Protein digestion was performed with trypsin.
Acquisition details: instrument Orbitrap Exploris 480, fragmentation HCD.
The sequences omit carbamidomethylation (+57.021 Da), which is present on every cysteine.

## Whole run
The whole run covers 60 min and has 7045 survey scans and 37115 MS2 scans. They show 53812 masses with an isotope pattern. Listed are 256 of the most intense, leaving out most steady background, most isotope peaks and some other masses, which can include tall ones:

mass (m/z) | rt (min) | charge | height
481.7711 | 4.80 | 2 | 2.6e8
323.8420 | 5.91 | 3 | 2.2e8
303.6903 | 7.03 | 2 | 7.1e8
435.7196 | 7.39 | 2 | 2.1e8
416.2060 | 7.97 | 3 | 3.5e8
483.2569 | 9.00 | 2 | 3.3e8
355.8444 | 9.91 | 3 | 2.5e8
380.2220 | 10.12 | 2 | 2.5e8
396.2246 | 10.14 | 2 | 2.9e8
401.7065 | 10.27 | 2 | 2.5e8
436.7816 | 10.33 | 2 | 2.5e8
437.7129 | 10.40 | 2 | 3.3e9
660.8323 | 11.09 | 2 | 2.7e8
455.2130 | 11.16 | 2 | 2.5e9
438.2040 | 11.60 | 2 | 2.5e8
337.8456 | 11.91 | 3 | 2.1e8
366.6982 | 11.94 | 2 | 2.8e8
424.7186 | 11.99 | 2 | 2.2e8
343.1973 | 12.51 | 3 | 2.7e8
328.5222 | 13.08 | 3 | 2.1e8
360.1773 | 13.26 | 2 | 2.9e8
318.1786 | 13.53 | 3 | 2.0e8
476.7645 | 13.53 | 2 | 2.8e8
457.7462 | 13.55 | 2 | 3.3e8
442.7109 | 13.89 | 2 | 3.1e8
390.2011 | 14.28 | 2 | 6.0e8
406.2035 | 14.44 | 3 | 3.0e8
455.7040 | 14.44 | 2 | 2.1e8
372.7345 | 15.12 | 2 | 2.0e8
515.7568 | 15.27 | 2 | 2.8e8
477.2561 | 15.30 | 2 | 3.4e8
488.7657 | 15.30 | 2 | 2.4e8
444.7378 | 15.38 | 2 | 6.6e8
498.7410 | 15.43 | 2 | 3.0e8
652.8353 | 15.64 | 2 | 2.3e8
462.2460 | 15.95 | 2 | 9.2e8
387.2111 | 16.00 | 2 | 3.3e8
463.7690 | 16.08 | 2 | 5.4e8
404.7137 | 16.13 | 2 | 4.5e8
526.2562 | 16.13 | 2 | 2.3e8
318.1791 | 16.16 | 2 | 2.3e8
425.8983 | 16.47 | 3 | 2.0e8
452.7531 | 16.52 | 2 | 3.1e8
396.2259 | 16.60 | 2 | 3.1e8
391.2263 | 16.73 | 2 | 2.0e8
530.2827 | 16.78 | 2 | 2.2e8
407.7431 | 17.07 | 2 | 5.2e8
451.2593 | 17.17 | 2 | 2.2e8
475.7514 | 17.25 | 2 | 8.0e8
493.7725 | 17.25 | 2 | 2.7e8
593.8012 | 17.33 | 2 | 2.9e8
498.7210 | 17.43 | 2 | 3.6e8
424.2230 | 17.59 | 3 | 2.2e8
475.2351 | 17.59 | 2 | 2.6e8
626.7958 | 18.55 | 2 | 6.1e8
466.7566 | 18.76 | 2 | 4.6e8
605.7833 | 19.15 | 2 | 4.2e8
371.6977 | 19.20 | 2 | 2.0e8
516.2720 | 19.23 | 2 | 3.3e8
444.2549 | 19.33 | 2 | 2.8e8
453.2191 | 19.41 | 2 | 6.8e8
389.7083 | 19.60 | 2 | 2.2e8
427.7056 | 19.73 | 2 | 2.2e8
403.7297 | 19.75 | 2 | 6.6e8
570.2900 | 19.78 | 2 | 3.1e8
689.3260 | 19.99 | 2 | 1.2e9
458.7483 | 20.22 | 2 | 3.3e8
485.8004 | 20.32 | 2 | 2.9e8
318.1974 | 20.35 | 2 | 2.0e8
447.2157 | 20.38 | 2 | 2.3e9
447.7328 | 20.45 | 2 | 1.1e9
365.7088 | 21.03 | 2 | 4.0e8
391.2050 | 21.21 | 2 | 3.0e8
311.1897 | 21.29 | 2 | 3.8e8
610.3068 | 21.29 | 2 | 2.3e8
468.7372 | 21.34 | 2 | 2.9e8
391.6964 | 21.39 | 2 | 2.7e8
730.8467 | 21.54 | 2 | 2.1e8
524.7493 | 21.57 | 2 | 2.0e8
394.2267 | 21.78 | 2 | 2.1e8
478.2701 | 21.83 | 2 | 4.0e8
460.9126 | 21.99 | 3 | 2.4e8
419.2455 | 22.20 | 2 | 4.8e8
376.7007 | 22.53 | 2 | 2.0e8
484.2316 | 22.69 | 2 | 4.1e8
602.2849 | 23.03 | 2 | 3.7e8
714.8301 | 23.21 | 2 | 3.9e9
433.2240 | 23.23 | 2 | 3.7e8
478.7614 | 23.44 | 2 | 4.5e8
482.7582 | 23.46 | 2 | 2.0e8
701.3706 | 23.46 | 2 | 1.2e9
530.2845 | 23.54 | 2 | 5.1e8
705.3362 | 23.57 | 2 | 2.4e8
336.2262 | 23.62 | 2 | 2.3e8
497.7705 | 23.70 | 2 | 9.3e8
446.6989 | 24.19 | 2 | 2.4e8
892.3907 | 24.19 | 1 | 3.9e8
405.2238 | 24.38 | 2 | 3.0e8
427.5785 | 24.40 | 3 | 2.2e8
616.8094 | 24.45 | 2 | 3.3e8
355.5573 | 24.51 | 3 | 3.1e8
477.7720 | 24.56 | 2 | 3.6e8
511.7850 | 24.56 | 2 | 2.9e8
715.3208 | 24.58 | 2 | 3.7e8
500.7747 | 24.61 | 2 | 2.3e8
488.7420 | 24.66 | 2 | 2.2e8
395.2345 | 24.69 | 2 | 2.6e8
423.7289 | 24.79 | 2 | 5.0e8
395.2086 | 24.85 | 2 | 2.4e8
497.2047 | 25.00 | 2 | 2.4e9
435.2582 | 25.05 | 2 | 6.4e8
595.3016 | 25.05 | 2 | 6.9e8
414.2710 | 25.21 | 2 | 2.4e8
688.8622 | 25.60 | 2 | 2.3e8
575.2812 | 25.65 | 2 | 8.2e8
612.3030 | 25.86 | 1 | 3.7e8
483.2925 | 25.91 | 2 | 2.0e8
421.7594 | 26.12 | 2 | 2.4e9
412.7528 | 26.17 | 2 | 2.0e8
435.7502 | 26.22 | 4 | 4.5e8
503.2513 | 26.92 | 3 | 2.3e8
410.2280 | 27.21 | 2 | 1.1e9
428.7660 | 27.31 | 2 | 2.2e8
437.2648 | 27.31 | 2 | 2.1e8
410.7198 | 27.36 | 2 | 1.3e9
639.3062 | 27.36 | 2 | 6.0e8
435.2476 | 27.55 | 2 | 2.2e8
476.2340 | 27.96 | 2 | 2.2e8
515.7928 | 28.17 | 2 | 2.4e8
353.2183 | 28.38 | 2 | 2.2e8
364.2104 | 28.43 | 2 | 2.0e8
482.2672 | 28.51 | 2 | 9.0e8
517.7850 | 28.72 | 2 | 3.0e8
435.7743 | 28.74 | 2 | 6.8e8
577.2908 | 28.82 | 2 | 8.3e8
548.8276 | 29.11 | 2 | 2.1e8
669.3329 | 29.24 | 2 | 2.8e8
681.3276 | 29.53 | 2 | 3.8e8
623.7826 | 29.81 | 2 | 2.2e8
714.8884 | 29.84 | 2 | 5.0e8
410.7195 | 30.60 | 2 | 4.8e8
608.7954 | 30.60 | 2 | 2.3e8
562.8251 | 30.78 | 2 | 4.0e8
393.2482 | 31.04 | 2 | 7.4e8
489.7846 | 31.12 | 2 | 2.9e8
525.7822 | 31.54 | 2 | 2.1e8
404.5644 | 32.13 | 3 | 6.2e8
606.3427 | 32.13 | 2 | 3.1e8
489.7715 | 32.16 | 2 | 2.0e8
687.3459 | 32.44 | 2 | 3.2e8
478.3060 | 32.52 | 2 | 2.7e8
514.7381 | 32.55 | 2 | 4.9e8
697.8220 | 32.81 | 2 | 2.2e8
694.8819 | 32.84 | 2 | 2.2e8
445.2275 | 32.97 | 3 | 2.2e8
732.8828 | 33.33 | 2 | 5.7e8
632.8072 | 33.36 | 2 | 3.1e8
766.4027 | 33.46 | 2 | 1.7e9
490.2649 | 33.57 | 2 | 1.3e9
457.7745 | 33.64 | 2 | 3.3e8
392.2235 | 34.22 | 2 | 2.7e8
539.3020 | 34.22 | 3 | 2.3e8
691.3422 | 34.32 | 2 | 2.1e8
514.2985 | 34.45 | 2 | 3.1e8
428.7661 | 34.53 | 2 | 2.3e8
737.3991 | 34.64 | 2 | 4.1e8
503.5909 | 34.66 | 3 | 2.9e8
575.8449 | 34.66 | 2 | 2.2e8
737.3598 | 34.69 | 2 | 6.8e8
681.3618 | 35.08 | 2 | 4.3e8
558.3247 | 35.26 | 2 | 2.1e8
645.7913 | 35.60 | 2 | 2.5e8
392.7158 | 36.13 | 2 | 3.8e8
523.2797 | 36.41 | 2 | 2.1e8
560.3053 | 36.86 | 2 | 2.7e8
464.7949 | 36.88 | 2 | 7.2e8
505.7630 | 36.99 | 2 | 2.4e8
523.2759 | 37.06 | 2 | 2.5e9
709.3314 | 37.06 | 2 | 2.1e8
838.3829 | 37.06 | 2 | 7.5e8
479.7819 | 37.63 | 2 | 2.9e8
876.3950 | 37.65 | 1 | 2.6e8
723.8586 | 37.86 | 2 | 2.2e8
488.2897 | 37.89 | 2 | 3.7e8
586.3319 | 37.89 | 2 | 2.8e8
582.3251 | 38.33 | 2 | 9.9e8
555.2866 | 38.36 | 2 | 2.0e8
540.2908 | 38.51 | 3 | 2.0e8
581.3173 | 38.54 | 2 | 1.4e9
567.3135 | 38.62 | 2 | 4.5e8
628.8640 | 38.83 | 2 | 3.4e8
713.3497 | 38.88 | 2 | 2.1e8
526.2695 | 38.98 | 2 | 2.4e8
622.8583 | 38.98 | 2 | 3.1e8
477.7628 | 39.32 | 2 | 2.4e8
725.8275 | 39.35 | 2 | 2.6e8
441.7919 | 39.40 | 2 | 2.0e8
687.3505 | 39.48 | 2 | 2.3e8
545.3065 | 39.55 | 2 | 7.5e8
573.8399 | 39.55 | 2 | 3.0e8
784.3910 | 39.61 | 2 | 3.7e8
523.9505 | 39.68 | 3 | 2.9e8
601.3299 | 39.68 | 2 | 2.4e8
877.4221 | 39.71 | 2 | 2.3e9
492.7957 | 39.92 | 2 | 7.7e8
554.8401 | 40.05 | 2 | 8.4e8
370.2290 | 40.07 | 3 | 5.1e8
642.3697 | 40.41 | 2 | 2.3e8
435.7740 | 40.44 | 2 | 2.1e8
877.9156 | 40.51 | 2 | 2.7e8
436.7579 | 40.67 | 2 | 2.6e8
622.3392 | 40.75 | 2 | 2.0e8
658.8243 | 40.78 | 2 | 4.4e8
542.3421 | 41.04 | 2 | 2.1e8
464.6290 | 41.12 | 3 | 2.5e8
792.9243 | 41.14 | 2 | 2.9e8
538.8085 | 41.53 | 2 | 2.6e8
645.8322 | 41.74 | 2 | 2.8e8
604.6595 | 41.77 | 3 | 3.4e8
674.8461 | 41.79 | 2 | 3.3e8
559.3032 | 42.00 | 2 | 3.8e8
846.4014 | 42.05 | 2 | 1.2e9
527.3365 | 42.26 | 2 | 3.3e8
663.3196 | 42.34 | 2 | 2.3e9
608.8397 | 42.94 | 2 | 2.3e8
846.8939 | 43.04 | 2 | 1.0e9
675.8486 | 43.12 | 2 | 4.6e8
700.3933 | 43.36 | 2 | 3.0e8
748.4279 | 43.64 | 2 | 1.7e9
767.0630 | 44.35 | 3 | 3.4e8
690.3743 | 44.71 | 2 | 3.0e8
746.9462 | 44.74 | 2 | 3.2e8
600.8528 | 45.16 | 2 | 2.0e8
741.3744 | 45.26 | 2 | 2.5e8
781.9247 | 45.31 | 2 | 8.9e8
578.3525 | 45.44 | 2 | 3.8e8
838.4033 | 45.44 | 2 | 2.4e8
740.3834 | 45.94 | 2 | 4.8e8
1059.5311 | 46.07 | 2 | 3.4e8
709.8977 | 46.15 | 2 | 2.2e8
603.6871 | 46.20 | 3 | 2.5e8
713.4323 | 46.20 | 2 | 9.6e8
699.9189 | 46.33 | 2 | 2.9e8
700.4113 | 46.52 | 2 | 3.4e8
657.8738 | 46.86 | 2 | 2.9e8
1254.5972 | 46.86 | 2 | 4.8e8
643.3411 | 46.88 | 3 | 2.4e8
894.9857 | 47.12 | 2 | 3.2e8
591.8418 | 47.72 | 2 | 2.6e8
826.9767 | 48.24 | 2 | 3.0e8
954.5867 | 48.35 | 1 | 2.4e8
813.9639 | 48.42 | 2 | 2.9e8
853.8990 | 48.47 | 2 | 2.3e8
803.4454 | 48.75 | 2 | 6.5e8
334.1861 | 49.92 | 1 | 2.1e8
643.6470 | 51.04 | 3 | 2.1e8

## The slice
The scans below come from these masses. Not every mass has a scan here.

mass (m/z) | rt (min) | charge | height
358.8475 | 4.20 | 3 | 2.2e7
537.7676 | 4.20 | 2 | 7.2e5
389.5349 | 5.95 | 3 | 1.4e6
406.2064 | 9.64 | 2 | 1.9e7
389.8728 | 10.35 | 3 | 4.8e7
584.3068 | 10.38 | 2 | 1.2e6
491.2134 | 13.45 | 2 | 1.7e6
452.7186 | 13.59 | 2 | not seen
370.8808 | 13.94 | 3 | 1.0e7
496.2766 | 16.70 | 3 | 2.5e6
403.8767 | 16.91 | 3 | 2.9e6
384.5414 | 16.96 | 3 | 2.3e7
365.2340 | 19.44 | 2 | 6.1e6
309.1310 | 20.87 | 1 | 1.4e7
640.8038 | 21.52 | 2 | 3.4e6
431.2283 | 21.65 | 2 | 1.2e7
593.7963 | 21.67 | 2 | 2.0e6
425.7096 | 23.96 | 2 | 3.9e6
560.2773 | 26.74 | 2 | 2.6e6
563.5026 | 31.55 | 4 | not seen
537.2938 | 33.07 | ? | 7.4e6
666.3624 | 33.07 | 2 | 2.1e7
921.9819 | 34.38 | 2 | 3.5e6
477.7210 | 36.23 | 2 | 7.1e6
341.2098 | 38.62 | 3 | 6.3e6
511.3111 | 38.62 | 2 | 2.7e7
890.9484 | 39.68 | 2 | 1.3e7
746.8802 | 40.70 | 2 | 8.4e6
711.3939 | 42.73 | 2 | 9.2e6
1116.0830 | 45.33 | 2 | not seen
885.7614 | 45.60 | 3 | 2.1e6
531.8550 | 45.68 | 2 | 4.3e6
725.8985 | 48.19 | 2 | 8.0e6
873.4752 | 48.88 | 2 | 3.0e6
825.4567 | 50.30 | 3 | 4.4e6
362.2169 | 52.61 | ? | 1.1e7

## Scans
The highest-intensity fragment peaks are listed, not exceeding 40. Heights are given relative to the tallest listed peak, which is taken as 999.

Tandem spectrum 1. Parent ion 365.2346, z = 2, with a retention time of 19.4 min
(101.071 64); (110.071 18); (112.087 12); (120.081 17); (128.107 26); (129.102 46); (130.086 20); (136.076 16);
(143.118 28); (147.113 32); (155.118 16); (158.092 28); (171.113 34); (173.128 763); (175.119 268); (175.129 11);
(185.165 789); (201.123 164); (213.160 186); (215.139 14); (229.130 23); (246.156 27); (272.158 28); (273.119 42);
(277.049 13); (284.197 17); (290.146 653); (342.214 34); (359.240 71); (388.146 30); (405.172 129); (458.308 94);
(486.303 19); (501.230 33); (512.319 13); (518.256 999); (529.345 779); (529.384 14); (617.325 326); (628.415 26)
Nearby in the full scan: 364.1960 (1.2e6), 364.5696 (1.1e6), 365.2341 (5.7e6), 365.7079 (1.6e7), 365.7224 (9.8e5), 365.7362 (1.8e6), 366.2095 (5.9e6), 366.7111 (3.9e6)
Fragment annotation:
112.087 → imm. R-NH3
158.092 → y1-NH3
173.128 → a2
175.119 → y1
201.123 → b2
229.130 → y2-NH3
246.156 → y2
272.158 → b3
284.197 → int AVL
342.214 → y3-NH3
359.240 → y3
458.308 → y4
512.319 → y5-NH3
529.345 → y5
628.415 → y6
Ranking:
- TVAVLAR (prob. 99%)

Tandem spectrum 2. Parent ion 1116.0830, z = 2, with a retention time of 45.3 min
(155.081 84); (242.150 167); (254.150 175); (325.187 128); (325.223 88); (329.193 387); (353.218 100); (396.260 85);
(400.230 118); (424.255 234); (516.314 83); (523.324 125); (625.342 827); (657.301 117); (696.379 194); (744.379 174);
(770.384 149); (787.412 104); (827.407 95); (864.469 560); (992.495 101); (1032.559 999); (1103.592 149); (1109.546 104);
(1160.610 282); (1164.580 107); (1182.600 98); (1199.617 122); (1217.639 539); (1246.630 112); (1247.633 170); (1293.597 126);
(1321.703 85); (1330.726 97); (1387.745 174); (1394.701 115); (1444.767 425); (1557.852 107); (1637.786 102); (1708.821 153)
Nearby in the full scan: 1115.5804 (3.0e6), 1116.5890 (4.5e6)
Fragment annotation:
155.081 → int PG
329.193 → y3
400.230 → y4
625.342 → y6
657.301 → b8-NH3
696.379 → y7
770.384 → b9-NH3
787.412 → b9
827.407 → b10-NH3
864.469 → y9
1032.559 → y11
1103.592 → y12
1160.610 → y13
1182.600 → b15-NH3
1199.617 → b15
1217.639 → y14
1330.726 → y15
1387.745 → y16
1444.767 → y17
1557.852 → y18
Ranking:
- GLGGAFGNLGGLGGAPAPAAPQAPGR (prob. 99%)

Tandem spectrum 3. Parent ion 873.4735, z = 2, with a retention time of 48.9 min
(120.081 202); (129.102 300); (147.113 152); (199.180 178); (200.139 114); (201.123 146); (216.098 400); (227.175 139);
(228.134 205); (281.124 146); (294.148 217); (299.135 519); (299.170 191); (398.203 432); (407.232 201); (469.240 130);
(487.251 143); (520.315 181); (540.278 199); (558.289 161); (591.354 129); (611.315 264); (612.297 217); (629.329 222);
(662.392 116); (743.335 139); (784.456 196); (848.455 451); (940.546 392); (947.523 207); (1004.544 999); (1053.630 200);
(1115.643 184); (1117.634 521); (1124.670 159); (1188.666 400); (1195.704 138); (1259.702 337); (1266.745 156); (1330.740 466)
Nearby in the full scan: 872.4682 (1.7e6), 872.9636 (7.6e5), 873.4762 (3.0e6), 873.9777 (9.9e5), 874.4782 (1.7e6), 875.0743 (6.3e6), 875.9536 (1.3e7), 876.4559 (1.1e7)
Fragment annotation:
129.102 → y1-H2O
147.113 → y1
199.180 → int LL-CO
201.123 → int TV
216.098 → b2
227.175 → int LL
299.135 → b3-H2O
398.203 → b4-H2O
469.240 → b5-H2O
487.251 → b5
540.278 → b6-H2O
558.289 → b6
591.354 → y5
611.315 → b7-H2O
612.297 → b7-NH3
629.329 → b7
662.392 → y6
848.455 → y8
947.523 → y9
1004.544 → y10
1117.634 → y11
1188.666 → y12
1259.702 → y13
1330.740 → y14
Ranking:
- NTTVAAAIGVGEASLLMK (prob. 99%)

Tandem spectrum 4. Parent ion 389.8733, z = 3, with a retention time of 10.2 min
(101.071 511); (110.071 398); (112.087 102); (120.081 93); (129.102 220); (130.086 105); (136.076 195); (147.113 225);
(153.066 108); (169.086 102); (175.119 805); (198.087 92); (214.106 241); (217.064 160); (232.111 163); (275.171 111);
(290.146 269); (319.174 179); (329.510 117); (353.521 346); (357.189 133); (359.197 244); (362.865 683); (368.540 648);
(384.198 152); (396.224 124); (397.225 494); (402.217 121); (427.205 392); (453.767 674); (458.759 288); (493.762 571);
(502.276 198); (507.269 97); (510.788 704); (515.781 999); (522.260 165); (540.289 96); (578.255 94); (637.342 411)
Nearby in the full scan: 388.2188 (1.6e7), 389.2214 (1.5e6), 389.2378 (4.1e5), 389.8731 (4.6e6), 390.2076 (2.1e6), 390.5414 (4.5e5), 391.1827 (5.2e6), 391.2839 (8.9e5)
Fragment annotation:
110.071 → imm. H
112.087 → imm. R-NH3
175.119 → y1
198.087 → b2-CH4SO
214.106 → y3++
290.146 → y2
319.174 → y5++
368.540 → parent-CH4SO+++
384.198 → parent-NH3+++
397.225 → y6++
427.205 → y3
453.767 → y7++
502.276 → y8-NH3++
510.788 → y8++
540.289 → y4
637.342 → y5
Ranking:
- M[Oxidation]NIRPLHDR (prob. 99%)

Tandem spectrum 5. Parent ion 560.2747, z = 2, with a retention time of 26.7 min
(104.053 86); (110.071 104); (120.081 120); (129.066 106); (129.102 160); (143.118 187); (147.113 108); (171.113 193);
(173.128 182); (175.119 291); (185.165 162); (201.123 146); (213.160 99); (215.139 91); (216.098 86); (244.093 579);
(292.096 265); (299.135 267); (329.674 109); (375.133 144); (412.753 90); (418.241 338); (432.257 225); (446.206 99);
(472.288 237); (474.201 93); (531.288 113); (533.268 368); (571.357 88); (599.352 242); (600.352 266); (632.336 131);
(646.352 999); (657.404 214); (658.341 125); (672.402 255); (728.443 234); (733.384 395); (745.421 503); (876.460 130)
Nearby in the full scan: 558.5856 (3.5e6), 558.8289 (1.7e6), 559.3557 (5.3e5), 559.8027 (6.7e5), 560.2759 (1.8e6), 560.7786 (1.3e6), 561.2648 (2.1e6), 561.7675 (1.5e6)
Fragment annotation:
104.053 → imm. M
129.066 → b2
175.119 → y1
185.165 → int VI-CO
213.160 → int VI
216.098 → a3
244.093 → b3
375.133 → b4
418.241 → y4
446.206 → a5
474.201 → b5
533.268 → y5
646.352 → y6
745.421 → y7
876.460 → y8
Ranking:
- AGDMVIDGSVR (prob. 99%)

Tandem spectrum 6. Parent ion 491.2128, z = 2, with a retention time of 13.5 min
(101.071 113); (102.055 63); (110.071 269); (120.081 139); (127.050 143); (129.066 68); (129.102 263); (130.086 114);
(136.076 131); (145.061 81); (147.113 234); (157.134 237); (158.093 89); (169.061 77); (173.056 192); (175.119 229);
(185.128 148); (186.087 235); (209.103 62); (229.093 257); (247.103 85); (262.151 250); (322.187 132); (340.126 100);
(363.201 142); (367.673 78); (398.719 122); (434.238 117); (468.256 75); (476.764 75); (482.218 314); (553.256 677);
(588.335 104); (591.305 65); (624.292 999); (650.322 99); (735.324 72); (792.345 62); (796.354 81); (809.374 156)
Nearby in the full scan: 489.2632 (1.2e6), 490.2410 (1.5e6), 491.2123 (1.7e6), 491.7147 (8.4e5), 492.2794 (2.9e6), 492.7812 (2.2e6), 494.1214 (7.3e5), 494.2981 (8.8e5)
Fragment annotation:
101.071 → imm. Q
120.081 → imm. F
145.061 → a2
158.093 → y1-NH3
173.056 → b2
175.119 → y1
186.087 → int GQ
322.187 → y2
340.126 → b4-H2O
482.218 → y3
553.256 → y4
624.292 → y5
735.324 → y6-NH3
792.345 → y7-NH3
809.374 → y7
Ranking:
- GDGQAACFR (prob. 99%)

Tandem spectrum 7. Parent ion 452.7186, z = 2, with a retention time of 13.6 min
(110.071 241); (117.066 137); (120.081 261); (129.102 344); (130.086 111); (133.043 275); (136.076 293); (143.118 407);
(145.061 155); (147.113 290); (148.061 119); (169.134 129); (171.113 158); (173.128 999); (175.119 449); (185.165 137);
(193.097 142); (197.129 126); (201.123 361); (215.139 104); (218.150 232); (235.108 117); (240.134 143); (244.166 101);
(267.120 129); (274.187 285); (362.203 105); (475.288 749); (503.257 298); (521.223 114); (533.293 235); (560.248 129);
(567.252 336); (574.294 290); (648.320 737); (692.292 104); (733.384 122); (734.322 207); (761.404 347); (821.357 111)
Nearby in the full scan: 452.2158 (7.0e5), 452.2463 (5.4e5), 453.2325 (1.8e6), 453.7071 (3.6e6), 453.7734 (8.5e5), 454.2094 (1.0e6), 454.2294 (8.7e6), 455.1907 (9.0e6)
Fragment annotation:
133.043 → imm. C(cam)
143.118 → a2
171.113 → b2
175.119 → y1
274.187 → y2
503.257 → y5
574.294 → y6
734.322 → y7
Ranking:
- GLCAGGDVR (prob. 85%)

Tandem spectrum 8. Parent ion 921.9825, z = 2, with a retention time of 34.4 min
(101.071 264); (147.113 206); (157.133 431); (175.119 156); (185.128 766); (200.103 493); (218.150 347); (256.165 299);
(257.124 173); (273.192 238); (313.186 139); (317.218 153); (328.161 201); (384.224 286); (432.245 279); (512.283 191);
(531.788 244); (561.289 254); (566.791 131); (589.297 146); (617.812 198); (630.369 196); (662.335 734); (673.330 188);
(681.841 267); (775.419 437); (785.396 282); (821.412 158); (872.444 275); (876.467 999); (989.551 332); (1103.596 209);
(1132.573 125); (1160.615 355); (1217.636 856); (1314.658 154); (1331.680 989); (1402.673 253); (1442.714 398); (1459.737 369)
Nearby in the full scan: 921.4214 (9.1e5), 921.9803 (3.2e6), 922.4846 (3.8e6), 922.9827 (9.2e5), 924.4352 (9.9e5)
Fragment annotation:
101.071 → imm. Q
147.113 → y1
157.133 → a2
185.128 → b2
200.103 → int AQ
218.150 → y2
256.165 → b3
257.124 → int QQ
313.186 → int LAQ
317.218 → y3
328.161 → int AQQ
384.224 → b4
432.245 → y4
512.283 → b5
561.289 → y5
662.335 → y6
775.419 → y7
785.396 → y15-H2O++
821.412 → y16-NH3++
876.467 → y8
989.551 → y9
1103.596 → y10
1160.615 → y11
1217.636 → y12
1314.658 → y13-NH3
1331.680 → y13
1442.714 → y14-NH3
1459.737 → y14
Ranking:
- ALAQQNGGNITLTEDVAK (prob. 99%)

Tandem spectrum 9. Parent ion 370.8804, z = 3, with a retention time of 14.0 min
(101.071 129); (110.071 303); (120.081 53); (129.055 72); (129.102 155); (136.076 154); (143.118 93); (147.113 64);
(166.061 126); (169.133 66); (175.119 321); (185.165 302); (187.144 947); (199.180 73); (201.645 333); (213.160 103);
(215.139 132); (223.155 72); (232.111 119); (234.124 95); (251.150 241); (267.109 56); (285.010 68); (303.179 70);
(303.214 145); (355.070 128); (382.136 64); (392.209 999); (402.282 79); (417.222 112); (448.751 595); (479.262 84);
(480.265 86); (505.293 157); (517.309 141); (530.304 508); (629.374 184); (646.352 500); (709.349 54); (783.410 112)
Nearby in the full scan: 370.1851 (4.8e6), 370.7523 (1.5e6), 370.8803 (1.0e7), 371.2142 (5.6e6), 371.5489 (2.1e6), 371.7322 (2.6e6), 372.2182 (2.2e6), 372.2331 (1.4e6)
Fragment annotation:
110.071 → imm. H
175.119 → y1
187.144 → a2
201.645 → y3++
215.139 → b2
223.155 → int LH-CO
251.150 → int LH
267.109 → int HE
303.214 → y2
382.136 → int HED
392.209 → y6++
402.282 → y3
448.751 → y7++
505.293 → y8++
517.309 → y4
646.352 → y5
709.349 → b6
783.410 → y6
Ranking:
- TLLHEDVKR (prob. 99%)

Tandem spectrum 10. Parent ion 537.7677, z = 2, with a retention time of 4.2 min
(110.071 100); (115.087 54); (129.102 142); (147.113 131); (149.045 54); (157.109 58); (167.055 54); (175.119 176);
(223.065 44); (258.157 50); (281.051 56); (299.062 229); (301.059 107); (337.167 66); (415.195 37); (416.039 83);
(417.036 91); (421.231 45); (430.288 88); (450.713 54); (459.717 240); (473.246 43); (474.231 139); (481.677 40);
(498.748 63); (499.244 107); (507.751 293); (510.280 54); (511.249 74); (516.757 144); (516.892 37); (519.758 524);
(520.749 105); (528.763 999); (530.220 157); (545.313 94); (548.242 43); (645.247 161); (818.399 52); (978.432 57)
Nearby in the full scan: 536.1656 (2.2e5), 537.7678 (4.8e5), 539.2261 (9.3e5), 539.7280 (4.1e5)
Fragment annotation:
157.109 → y1-H2O
175.119 → y1
258.157 → a2
415.195 → b3
430.288 → y3
450.713 → b7++
459.717 → y7++
528.763 → parent-H2O++
530.220 → b4
545.313 → y4
645.247 → b5
Ranking:
- REEDDRVR (prob. 99%)

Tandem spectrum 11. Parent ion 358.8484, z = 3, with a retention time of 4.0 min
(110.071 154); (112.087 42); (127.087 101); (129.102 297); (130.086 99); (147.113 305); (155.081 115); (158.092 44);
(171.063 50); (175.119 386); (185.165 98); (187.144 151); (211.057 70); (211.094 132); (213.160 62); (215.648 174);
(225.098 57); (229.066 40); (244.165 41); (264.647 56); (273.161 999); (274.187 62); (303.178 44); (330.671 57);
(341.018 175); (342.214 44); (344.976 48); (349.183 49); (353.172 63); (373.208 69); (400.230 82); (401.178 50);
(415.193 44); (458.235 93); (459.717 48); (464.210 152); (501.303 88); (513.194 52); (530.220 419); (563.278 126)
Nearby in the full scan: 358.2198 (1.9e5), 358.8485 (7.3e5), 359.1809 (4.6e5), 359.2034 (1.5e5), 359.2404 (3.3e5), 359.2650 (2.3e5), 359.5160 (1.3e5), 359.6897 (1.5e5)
Same neutral mass as scan 10, in a different charge state and at about the same time. Shared peaks include that scan's b3, b4, y1 and y7++.
Fragment annotation:
112.087 → imm. R-NH3
158.092 → y1-NH3
175.119 → y1
215.648 → y3++
264.647 → y4-NH3++
273.161 → y4++
274.187 → y2
330.671 → y5++
353.172 → parent-NH3+++
401.178 → b6++
415.193 → b3
459.717 → y7++
513.194 → b4-NH3
530.220 → b4
Ranking:
- REEDDRVR (prob. 99%)

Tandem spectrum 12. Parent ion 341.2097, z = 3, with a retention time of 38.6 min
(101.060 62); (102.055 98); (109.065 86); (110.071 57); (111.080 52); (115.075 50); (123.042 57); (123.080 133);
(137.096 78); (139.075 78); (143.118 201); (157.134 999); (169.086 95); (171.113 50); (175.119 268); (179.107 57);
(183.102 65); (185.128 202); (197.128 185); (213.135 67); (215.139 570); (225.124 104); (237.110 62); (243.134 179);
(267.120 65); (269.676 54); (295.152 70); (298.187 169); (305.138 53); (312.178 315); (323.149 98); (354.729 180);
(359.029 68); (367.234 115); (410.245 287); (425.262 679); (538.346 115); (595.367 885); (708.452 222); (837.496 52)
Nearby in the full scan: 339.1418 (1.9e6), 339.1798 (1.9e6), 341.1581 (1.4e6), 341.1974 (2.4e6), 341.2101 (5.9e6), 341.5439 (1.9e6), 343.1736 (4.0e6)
Fragment annotation:
102.055 → imm. E
110.071 → imm. H
143.118 → int LG-CO
157.134 → a2
171.113 → int LG
175.119 → y1
185.128 → b2
213.135 → y3++
215.139 → int LE-CO
225.124 → int LE-H2O
243.134 → int LE
269.676 → y4++
295.152 → y2-NH3
298.187 → y5++
312.178 → y2
354.729 → y6++
410.245 → y7-H2O++
425.262 → y3
538.346 → y4
595.367 → y5
708.452 → y6
837.496 → y7
Ranking:
- ALELGILHR (prob. 99%)

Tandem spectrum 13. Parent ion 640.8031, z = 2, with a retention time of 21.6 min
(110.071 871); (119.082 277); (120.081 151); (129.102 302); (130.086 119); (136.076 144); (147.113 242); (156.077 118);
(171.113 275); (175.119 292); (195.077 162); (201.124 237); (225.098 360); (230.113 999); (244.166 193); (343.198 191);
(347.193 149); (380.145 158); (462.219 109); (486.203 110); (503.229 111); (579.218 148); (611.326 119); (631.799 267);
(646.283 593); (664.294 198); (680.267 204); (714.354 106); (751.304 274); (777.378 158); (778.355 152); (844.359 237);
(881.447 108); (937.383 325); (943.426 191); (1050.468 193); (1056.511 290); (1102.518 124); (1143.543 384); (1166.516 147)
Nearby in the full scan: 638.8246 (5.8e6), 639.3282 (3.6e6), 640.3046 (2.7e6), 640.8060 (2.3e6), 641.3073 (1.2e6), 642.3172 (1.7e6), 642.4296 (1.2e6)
Fragment annotation:
110.071 → imm. H
136.076 → imm. Y
175.119 → y1
225.098 → b2
631.799 → parent-H2O++
714.354 → b6
844.359 → y6
943.426 → y7
1056.511 → y8
1143.543 → y9
Ranking:
- HSLVYNYNDR (prob. 99%)

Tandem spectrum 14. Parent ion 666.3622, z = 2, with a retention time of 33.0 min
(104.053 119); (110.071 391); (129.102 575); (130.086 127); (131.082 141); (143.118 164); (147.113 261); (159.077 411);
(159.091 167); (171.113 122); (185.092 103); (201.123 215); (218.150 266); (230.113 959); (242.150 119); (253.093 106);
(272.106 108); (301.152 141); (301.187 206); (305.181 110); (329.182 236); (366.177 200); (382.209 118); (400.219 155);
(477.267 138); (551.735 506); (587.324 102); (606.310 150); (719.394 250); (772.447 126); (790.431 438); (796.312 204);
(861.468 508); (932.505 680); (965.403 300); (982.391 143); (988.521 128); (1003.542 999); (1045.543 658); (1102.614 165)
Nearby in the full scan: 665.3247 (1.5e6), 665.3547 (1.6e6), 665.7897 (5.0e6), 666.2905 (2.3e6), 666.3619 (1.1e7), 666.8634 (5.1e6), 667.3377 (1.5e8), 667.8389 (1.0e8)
Fragment annotation:
129.102 → y1-H2O
130.086 → y1-NH3
131.082 → a2
143.118 → int AV-CO
147.113 → y1
159.077 → b2
171.113 → int AV
201.123 → y2-NH3
218.150 → y2
230.113 → b3
242.150 → int AAV
301.187 → a4
305.181 → y3
329.182 → b4
382.209 → b5-H2O
400.219 → b5
477.267 → y5
587.324 → y13++
606.310 → y6
719.394 → y7
790.431 → y8
861.468 → y9
932.505 → y10
1003.542 → y11
1102.614 → y12
Ranking:
- SAAVAAAALETASAK (prob. 99%)
Further peaks fit a co-eluting peptide: DLHDDAEWMAK (2+, m/z 665.79): b3 366.177, b7 796.312, y8 965.403, b8 982.391

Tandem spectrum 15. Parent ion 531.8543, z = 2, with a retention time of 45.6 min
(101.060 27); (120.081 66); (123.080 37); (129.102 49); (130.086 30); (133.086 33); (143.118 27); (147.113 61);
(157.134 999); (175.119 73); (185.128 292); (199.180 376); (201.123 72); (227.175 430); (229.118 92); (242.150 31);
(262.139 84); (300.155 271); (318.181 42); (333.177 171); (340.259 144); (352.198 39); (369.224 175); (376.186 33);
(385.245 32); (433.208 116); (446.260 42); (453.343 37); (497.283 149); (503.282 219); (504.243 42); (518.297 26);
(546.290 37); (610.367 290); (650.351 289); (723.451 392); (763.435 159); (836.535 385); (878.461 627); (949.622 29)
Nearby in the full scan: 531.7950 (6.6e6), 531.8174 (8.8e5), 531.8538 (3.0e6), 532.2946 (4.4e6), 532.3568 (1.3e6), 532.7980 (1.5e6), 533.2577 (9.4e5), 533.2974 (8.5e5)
Fragment annotation:
175.119 → y1
199.180 → a2
227.175 → b2
340.259 → b3
352.198 → y3-NH3
369.224 → y3
453.343 → b4
497.283 → y4
610.367 → y5
723.451 → y6
836.535 → y7
949.622 → y8
Ranking:
- LLILIQPPR (prob. 99%)

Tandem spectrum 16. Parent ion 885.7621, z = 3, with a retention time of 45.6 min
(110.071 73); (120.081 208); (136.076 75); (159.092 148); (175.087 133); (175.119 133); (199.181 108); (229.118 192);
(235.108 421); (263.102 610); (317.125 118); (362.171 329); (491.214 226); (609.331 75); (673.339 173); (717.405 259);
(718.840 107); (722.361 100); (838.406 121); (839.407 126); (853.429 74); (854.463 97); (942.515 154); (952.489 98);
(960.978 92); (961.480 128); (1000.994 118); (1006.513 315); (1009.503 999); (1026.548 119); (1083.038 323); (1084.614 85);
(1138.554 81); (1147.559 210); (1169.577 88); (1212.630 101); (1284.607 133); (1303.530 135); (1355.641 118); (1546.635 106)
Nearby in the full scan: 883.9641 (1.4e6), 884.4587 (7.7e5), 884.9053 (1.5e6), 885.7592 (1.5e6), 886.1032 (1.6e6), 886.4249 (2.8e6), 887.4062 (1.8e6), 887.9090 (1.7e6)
Fragment annotation:
110.071 → imm. H
120.081 → imm. F
159.092 → imm. W
175.119 → y1
229.118 → int VE
235.108 → a2
263.102 → b2
362.171 → b3
491.214 → b4
717.405 → y6
853.429 → y14++
854.463 → y7
960.978 → y16++
961.480 → y16++ isotope
1000.994 → y17-NH3++
1009.503 → y17++
1026.548 → y9
1083.038 → y18++
1138.554 → y19-H2O++
1147.559 → y19++
1212.630 → y10
Ranking:
- DFVEFPSQINEHWATHPQVFAR (prob. 99%)

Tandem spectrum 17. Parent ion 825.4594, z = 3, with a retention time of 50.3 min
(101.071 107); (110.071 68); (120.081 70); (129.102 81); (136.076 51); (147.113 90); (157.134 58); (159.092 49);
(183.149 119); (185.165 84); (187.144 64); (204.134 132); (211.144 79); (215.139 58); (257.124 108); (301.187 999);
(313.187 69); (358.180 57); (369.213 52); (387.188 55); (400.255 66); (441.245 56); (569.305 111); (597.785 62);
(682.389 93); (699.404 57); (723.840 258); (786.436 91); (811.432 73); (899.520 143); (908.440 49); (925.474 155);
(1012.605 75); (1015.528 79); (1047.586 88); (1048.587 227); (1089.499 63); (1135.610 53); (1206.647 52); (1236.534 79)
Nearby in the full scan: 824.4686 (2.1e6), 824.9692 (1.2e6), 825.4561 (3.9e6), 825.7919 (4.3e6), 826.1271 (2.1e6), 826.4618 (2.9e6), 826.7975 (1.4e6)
Fragment annotation:
101.071 → imm. Q
129.102 → y1-H2O
147.113 → y1
157.134 → a2
183.149 → int PL-CO
204.134 → y2
211.144 → int PL
257.124 → int QQ
301.187 → y3
313.187 → b3
387.188 → int LSGE
400.255 → y4
441.245 → b4
569.305 → b5
682.389 → b6
699.404 → y7
786.436 → y8
811.432 → b7
899.520 → y9
908.440 → b8-NH3
925.474 → b8
1012.605 → y10
1135.610 → b10
1206.647 → b11
Ranking:
- AIQQQIENPLAQQILSGELVPGK (prob. 99%)

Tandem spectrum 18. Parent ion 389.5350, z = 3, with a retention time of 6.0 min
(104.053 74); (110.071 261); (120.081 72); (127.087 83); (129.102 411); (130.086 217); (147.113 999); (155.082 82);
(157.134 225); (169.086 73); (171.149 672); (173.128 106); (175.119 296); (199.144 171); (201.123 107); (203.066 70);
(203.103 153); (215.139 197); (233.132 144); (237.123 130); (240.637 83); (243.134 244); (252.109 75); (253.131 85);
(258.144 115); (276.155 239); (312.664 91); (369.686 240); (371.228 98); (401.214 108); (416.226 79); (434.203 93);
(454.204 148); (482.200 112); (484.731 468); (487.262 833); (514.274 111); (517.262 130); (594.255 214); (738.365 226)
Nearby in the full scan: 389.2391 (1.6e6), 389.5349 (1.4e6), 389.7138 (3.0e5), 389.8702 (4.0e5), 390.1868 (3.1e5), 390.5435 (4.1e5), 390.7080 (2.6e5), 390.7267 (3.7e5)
Fragment annotation:
110.071 → imm. H
171.149 → a2
173.128 → int VT-CO
175.119 → y1
199.144 → b2
201.123 → int VT
252.109 → int GGH
312.664 → y6++
369.686 → y8++
434.203 → y9++
484.731 → y10++
487.262 → y5
738.365 → y8
Ranking:
- VVTEGGHPASGR (prob. 99%)

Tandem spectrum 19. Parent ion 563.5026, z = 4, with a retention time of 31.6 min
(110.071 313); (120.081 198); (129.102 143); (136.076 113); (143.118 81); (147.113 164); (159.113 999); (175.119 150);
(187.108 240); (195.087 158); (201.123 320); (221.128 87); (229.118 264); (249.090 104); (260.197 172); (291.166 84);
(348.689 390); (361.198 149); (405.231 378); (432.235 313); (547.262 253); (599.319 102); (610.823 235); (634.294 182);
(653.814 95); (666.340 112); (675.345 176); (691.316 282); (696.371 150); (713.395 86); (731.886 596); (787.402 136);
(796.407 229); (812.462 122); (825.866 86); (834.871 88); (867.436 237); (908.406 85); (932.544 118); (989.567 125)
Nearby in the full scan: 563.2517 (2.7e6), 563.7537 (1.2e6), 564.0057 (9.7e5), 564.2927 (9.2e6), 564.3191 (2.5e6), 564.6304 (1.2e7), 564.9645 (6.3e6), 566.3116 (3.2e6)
Fragment annotation:
110.071 → imm. H
120.081 → imm. F
159.113 → a2
175.119 → y1
187.108 → b2
201.123 → int IS
249.090 → int M[Oxidation]T
361.198 → y2
432.235 → y3
547.262 → y4
634.294 → y5
691.316 → y6
825.866 → y15-H2O++
834.871 → y15++
908.406 → y16++
Ranking:
- SVM[Oxidation]TFGISHHTDETGSDAWR at M+1 (prob. 90%)

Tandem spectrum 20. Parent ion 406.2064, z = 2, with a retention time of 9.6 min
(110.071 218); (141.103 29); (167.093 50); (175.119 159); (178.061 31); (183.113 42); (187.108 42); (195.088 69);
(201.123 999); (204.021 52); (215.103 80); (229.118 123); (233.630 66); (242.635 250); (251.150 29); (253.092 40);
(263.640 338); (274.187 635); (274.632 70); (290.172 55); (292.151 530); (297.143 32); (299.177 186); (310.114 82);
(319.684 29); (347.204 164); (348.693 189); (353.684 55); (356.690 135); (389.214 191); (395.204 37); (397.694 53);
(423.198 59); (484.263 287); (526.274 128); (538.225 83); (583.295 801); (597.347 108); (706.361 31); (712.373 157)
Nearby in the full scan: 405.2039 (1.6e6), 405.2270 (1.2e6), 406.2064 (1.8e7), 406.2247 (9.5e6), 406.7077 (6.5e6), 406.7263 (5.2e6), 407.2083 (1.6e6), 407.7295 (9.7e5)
Fragment annotation:
110.071 → imm. H
167.093 → int GH-CO
175.119 → y1
187.108 → int DV-CO
195.088 → int GH
201.123 → a2
215.103 → int DV
229.118 → b2
253.092 → int HD
263.640 → y4++
274.187 → y2
292.151 → y5++
310.114 → int GHD
348.693 → y6++
389.214 → y3
395.204 → a4
397.694 → parent-NH3++
423.198 → b4
526.274 → y4
538.225 → b5
583.295 → y5
Ranking:
- DLGHDVR (prob. 99%)

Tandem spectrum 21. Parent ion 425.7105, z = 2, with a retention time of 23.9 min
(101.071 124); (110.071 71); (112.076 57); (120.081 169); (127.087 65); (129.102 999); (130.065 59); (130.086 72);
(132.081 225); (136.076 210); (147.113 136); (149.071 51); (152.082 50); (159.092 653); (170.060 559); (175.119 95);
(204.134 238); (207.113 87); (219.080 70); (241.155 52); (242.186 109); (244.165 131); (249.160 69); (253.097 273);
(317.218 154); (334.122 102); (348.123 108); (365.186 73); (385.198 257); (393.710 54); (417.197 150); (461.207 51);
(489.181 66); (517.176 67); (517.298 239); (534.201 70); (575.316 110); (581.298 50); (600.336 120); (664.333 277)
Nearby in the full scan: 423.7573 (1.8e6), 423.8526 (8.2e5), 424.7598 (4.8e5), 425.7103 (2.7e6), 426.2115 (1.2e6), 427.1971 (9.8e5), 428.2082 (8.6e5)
Fragment annotation:
159.092 → imm. W
204.134 → y2
317.218 → y3
334.122 → b2
348.123 → int M[Oxidation]AE
393.710 → parent-CH4SO++
417.197 → parent-NH3++
461.207 → int M[Oxidation]AEL
517.298 → y5
534.201 → b4
600.336 → y6-CH4SO
664.333 → y6
Ranking:
- WM[Oxidation]AELKG (prob. 99%)

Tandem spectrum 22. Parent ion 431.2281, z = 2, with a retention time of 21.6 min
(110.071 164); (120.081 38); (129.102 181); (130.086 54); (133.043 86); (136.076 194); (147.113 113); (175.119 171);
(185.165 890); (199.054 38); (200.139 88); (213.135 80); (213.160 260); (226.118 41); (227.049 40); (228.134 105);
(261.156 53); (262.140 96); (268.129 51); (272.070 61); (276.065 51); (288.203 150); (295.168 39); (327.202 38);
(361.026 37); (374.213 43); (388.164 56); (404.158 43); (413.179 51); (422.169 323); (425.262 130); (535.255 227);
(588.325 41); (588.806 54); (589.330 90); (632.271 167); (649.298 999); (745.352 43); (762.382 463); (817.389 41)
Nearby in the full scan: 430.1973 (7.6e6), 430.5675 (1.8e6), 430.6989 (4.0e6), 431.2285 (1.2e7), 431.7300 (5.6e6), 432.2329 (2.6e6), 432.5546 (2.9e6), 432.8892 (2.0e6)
Fragment annotation:
129.102 → y1-H2O
130.086 → y1-NH3
133.043 → imm. C(cam)
147.113 → y1
185.165 → a2
200.139 → int LN-CO
213.160 → b2
228.134 → int LN
262.140 → y2
268.129 → y4++
276.065 → int CD
327.202 → b3
388.164 → int NLC
404.158 → y3-H2O
422.169 → y3
535.255 → y4
632.271 → y5-NH3
649.298 → y5
745.352 → y6-NH3
762.382 → y6
Ranking:
- VLNLCDK (prob. 99%)

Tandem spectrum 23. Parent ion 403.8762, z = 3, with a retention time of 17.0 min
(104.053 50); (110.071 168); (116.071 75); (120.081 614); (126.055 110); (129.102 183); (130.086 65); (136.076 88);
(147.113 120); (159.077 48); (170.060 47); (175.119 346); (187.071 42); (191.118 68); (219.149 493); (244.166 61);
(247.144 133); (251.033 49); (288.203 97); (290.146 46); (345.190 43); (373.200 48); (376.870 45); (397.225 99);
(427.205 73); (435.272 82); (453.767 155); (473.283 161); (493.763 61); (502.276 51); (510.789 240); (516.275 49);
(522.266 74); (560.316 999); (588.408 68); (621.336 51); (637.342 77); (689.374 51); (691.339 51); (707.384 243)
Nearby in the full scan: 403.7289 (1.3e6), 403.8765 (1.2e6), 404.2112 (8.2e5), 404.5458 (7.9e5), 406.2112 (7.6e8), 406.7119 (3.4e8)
Compared with scan 4, the neutral mass is about 42.01 Da heavier. Recurring here: that scan's y1, y2, y3, y5, y6++, y7++ and y8++.
Fragment annotation:
104.053 → imm. M
110.071 → imm. H
175.119 → y1
290.146 → y2
397.225 → y6++
427.205 → y3
453.767 → y7++
502.276 → y8-NH3++
510.789 → y8++
637.342 → y5
Ranking:
- [Acetyl]-M[Oxidation]NIRPLHDR (prob. 99%)

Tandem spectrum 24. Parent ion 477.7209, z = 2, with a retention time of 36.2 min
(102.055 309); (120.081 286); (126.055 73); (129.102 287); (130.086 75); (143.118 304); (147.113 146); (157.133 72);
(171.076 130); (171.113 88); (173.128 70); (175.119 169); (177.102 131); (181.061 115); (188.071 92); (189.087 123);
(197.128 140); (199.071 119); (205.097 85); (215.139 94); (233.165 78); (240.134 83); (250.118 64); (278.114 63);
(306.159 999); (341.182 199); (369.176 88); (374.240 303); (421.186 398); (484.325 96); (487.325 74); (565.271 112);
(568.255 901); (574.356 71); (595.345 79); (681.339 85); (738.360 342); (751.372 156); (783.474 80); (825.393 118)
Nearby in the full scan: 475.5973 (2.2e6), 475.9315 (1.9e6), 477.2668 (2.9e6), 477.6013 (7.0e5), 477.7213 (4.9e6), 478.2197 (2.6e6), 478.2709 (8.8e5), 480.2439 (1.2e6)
Fragment annotation:
102.055 → a1
120.081 → imm. F
143.118 → int GL-CO
171.113 → int GL
175.119 → y1
189.087 → a2
199.071 → b2-H2O
306.159 → y2
369.176 → b4-H2O
421.186 → y3
568.255 → y4
681.339 → y5
738.360 → y6
825.393 → y7
Ranking:
- ESGLFDMR (prob. 99%)

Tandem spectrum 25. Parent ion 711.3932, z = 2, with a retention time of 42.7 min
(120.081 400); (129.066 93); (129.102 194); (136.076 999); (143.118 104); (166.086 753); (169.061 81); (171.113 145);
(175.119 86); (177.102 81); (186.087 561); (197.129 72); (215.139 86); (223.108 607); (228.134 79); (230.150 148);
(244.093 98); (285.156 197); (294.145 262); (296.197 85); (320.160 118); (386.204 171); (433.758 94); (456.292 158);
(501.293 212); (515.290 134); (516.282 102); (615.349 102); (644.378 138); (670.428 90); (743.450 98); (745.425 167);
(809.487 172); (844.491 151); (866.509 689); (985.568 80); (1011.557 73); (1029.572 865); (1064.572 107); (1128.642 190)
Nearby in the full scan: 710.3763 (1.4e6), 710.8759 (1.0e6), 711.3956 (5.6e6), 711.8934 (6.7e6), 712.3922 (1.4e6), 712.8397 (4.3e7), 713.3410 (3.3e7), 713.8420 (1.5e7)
Fragment annotation:
120.081 → imm. F
129.066 → int AG
136.076 → imm. Y
143.118 → int VA-CO
166.086 → y1
169.061 → b2-NH3
171.113 → int VA
186.087 → b2
197.129 → int PV
223.108 → y2
228.134 → int VAG
230.150 → int TK
285.156 → b3
294.145 → y3
296.197 → int PVV
320.160 → int VGY
386.204 → b4
433.758 → b9++
515.290 → b10++
516.282 → int PVVGY
615.349 → int PVVGYV
809.487 → b8
866.509 → b9
1011.557 → b10-H2O
1029.572 → b10
1128.642 → b11
Ranking:
- ANVTKPVVGYVAGF (prob. 99%)

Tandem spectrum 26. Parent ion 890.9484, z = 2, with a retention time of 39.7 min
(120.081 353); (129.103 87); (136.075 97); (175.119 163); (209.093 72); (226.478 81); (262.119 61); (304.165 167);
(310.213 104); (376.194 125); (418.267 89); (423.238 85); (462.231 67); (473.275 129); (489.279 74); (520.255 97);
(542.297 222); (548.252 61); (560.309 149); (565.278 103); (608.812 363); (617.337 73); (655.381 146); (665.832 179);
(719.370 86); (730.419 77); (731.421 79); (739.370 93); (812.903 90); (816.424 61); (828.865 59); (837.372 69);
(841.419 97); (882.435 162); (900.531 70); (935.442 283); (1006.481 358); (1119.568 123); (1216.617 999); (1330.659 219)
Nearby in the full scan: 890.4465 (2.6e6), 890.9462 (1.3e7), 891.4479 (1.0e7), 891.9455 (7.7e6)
Fragment annotation:
120.081 → imm. F
129.103 → a2
175.119 → y1
262.119 → int FN
304.165 → b3
462.231 → y4
548.252 → b5-NH3
565.278 → b5
608.812 → y11++
665.832 → y12++
719.370 → y6
739.370 → y13++
812.903 → y14++
841.419 → y15++
882.435 → parent-NH3++
935.442 → y8
1006.481 → y9
1119.568 → y10
1216.617 → y11
1330.659 → y12
Ranking:
- VGFFNPIASEKEEGTR (prob. 99%)

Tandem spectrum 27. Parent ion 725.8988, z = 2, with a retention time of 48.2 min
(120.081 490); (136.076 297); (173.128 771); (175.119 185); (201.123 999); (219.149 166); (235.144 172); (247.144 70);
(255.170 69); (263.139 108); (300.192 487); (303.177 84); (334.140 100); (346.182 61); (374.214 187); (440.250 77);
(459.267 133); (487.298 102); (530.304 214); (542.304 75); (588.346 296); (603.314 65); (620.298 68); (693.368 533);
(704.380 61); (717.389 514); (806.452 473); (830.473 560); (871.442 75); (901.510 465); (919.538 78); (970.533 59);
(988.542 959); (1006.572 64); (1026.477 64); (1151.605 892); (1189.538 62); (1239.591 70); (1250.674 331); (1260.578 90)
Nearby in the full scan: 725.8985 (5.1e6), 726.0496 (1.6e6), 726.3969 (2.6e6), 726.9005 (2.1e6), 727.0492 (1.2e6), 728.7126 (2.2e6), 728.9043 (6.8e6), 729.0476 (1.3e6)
Fragment annotation:
136.076 → imm. Y
173.128 → a2
175.119 → y1
201.123 → b2
235.144 → int VY-CO
263.139 → int VY
300.192 → b3
303.177 → y2
374.214 → y3
487.298 → y4
588.346 → y5
603.314 → b6-H2O
717.389 → y6
830.473 → y7
901.510 → y8
970.533 → y9-H2O
988.542 → y9
1151.605 → y10
1250.674 → y11
Ranking:
- SIVYSALETLAQR (prob. 99%)

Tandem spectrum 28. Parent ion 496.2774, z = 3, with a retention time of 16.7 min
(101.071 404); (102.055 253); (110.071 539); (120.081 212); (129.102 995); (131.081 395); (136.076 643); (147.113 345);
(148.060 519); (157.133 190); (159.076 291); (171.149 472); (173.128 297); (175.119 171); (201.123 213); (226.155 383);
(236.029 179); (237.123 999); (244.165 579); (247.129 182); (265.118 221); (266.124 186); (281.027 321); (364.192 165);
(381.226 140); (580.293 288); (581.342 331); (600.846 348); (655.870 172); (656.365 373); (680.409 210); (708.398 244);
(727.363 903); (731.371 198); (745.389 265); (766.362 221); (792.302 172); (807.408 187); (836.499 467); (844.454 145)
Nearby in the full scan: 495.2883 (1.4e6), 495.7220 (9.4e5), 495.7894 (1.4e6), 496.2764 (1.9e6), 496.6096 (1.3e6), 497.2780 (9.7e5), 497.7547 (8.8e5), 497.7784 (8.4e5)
Fragment annotation:
101.071 → imm. Q
110.071 → imm. H
129.102 → y1-H2O
131.081 → a2
147.113 → y1
159.076 → b2
226.155 → y2-H2O
244.165 → y2
266.124 → int GAH
381.226 → y3
581.342 → y5
600.846 → y12++
655.870 → y13-H2O++
656.365 → y13-NH3++
680.409 → y6
708.398 → y14++
807.408 → b9
836.499 → y8
Ranking:
- ASQGAHVGVVTVHPK (prob. 99%)

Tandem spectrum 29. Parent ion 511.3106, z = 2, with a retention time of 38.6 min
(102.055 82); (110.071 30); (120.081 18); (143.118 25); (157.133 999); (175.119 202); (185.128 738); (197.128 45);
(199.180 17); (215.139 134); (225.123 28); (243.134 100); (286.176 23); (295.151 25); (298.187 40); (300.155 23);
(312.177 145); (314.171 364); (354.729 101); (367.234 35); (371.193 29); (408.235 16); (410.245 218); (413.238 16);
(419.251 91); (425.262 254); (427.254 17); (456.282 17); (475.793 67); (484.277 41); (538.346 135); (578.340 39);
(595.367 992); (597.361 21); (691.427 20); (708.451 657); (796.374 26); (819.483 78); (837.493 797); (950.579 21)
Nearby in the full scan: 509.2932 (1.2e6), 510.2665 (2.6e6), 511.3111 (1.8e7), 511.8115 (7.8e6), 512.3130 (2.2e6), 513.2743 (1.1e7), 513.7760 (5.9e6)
The same neutral mass as scan 12, at another charge and at about the same time. Recurring here: that scan's y2, y3, y4, y5, y5++, y6, y6++ and y7.
Fragment annotation:
102.055 → imm. E
110.071 → imm. H
157.133 → a2
175.119 → y1
185.128 → b2
215.139 → int LE-CO
225.123 → int LE-H2O
243.134 → int LE
286.176 → a3
295.151 → y2-NH3
298.187 → y5++
300.155 → int ELG
312.177 → y2
314.171 → b3
354.729 → y6++
408.235 → y3-NH3
410.245 → y7-H2O++
413.238 → int LELG
419.251 → y7++
425.262 → y3
427.254 → b4
456.282 → a5
475.793 → y8++
484.277 → b5
538.346 → y4
578.340 → y5-NH3
595.367 → y5
597.361 → b6
691.427 → y6-NH3
708.451 → y6
819.483 → y7-H2O
837.493 → y7
950.579 → y8
Ranking:
- ALELGILHR (prob. 99%)

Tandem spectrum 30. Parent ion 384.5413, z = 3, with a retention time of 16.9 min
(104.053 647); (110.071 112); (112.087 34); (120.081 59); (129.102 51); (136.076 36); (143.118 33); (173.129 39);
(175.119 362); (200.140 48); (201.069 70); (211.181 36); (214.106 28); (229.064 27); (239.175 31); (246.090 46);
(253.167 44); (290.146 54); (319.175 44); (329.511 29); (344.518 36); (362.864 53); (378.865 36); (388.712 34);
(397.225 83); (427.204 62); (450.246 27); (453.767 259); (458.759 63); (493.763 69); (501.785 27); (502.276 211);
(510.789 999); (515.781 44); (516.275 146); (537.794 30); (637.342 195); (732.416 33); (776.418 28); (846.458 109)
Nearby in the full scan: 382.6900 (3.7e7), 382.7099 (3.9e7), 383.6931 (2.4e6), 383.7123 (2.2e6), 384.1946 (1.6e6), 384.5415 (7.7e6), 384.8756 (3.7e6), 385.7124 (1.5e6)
Relative to scan 4, this peptide measures about 16.00 Da lighter. The peaks in common include scan 4's y2, y3, y3++, y5, y5++, y6++, y7++ and y8++.
Fragment annotation:
104.053 → imm. M
110.071 → imm. H
112.087 → imm. R-NH3
175.119 → y1
214.106 → y3++
229.064 → b2-NH3
246.090 → b2
290.146 → y2
319.175 → y5++
378.865 → parent-NH3+++
388.712 → y6-NH3++
397.225 → y6++
427.204 → y3
453.767 → y7++
501.785 → y8-H2O++
502.276 → y8-NH3++
510.789 → y8++
637.342 → y5
776.418 → y6-NH3
Ranking:
- MNIRPLHDR (prob. 99%)

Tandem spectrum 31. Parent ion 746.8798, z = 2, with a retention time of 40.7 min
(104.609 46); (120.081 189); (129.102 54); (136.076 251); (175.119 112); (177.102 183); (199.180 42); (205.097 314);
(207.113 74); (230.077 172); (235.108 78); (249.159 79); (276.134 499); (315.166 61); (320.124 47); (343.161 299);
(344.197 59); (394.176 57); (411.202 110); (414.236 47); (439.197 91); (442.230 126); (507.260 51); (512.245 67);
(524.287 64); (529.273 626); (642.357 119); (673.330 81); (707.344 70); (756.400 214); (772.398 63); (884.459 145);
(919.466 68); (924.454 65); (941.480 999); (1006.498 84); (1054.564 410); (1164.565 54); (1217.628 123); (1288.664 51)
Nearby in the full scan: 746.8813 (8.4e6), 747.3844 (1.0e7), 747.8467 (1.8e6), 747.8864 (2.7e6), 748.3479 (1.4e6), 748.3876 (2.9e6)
Fragment annotation:
120.081 → imm. F
136.076 → imm. Y
175.119 → y1
177.102 → a2
205.097 → b2
207.113 → int AY-CO
235.108 → int AY
276.134 → b3
411.202 → a4
439.197 → b4
512.245 → y4-NH3
529.273 → y4
642.357 → y5
756.400 → y6
884.459 → y7
924.454 → y8-NH3
941.480 → y8
1054.564 → y9
1217.628 → y10
1288.664 → y11
Ranking:
- GFAYLGQNLPQER (prob. 99%)

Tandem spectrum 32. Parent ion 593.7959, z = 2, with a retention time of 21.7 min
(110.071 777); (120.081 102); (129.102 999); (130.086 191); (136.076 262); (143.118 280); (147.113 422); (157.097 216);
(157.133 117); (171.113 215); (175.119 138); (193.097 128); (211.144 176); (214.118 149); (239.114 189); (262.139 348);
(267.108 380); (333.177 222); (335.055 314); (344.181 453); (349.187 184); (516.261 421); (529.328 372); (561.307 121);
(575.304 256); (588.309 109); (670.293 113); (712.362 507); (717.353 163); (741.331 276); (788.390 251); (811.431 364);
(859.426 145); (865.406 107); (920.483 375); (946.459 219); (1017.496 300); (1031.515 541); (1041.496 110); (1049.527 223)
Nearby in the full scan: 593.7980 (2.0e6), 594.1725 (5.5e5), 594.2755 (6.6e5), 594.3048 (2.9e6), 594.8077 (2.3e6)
Fragment annotation:
110.071 → imm. H
120.081 → imm. F
129.102 → y1-H2O
130.086 → y1-NH3
147.113 → y1
239.114 → a2
262.139 → y2
267.108 → b2
333.177 → y3
516.261 → y10-H2O++
670.293 → b6
741.331 → b7
920.483 → y9
1031.515 → y10-H2O
1049.527 → y10
Ranking:
- HEAAFNAIADK (prob. 99%)

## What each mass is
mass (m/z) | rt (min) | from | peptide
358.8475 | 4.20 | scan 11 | REEDDRVR
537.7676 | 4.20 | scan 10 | REEDDRVR
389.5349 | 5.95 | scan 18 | VVTEGGHPASGR
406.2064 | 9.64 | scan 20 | DLGHDVR
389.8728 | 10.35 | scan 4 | M[Oxidation]NIRPLHDR
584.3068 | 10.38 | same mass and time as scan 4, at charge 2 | M[Oxidation]NIRPLHDR
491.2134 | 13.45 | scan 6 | GDGQAACFR
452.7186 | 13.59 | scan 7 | GLCAGGDVR
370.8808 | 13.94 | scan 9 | TLLHEDVKR
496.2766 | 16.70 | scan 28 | ASQGAHVGVVTVHPK
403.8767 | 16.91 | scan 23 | [Acetyl]-M[Oxidation]NIRPLHDR
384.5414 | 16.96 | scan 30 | MNIRPLHDR
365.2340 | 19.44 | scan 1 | TVAVLAR
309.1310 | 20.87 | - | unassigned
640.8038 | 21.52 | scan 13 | HSLVYNYNDR
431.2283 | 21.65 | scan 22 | VLNLCDK
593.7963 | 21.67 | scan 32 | HEAAFNAIADK
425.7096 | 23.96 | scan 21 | WM[Oxidation]AELKG
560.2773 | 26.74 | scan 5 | AGDMVIDGSVR
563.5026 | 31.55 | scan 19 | SVM[Oxidation]TFGISHHTDETGSDAWR at M+1
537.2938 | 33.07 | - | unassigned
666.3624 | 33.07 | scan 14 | SAAVAAAALETASAK
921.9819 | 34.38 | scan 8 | ALAQQNGGNITLTEDVAK
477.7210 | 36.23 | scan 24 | ESGLFDMR
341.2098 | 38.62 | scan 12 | ALELGILHR
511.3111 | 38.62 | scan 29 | ALELGILHR
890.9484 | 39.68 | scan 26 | VGFFNPIASEKEEGTR
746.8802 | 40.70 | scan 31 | GFAYLGQNLPQER
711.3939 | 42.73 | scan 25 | ANVTKPVVGYVAGF
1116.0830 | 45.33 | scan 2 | GLGGAFGNLGGLGGAPAPAAPQAPGR
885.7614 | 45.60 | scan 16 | DFVEFPSQINEHWATHPQVFAR
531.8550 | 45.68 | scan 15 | LLILIQPPR
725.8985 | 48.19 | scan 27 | SIVYSALETLAQR
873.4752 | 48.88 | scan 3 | NTTVAAAIGVGEASLLMK
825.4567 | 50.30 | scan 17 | AIQQQIENPLAQQILSGELVPGK
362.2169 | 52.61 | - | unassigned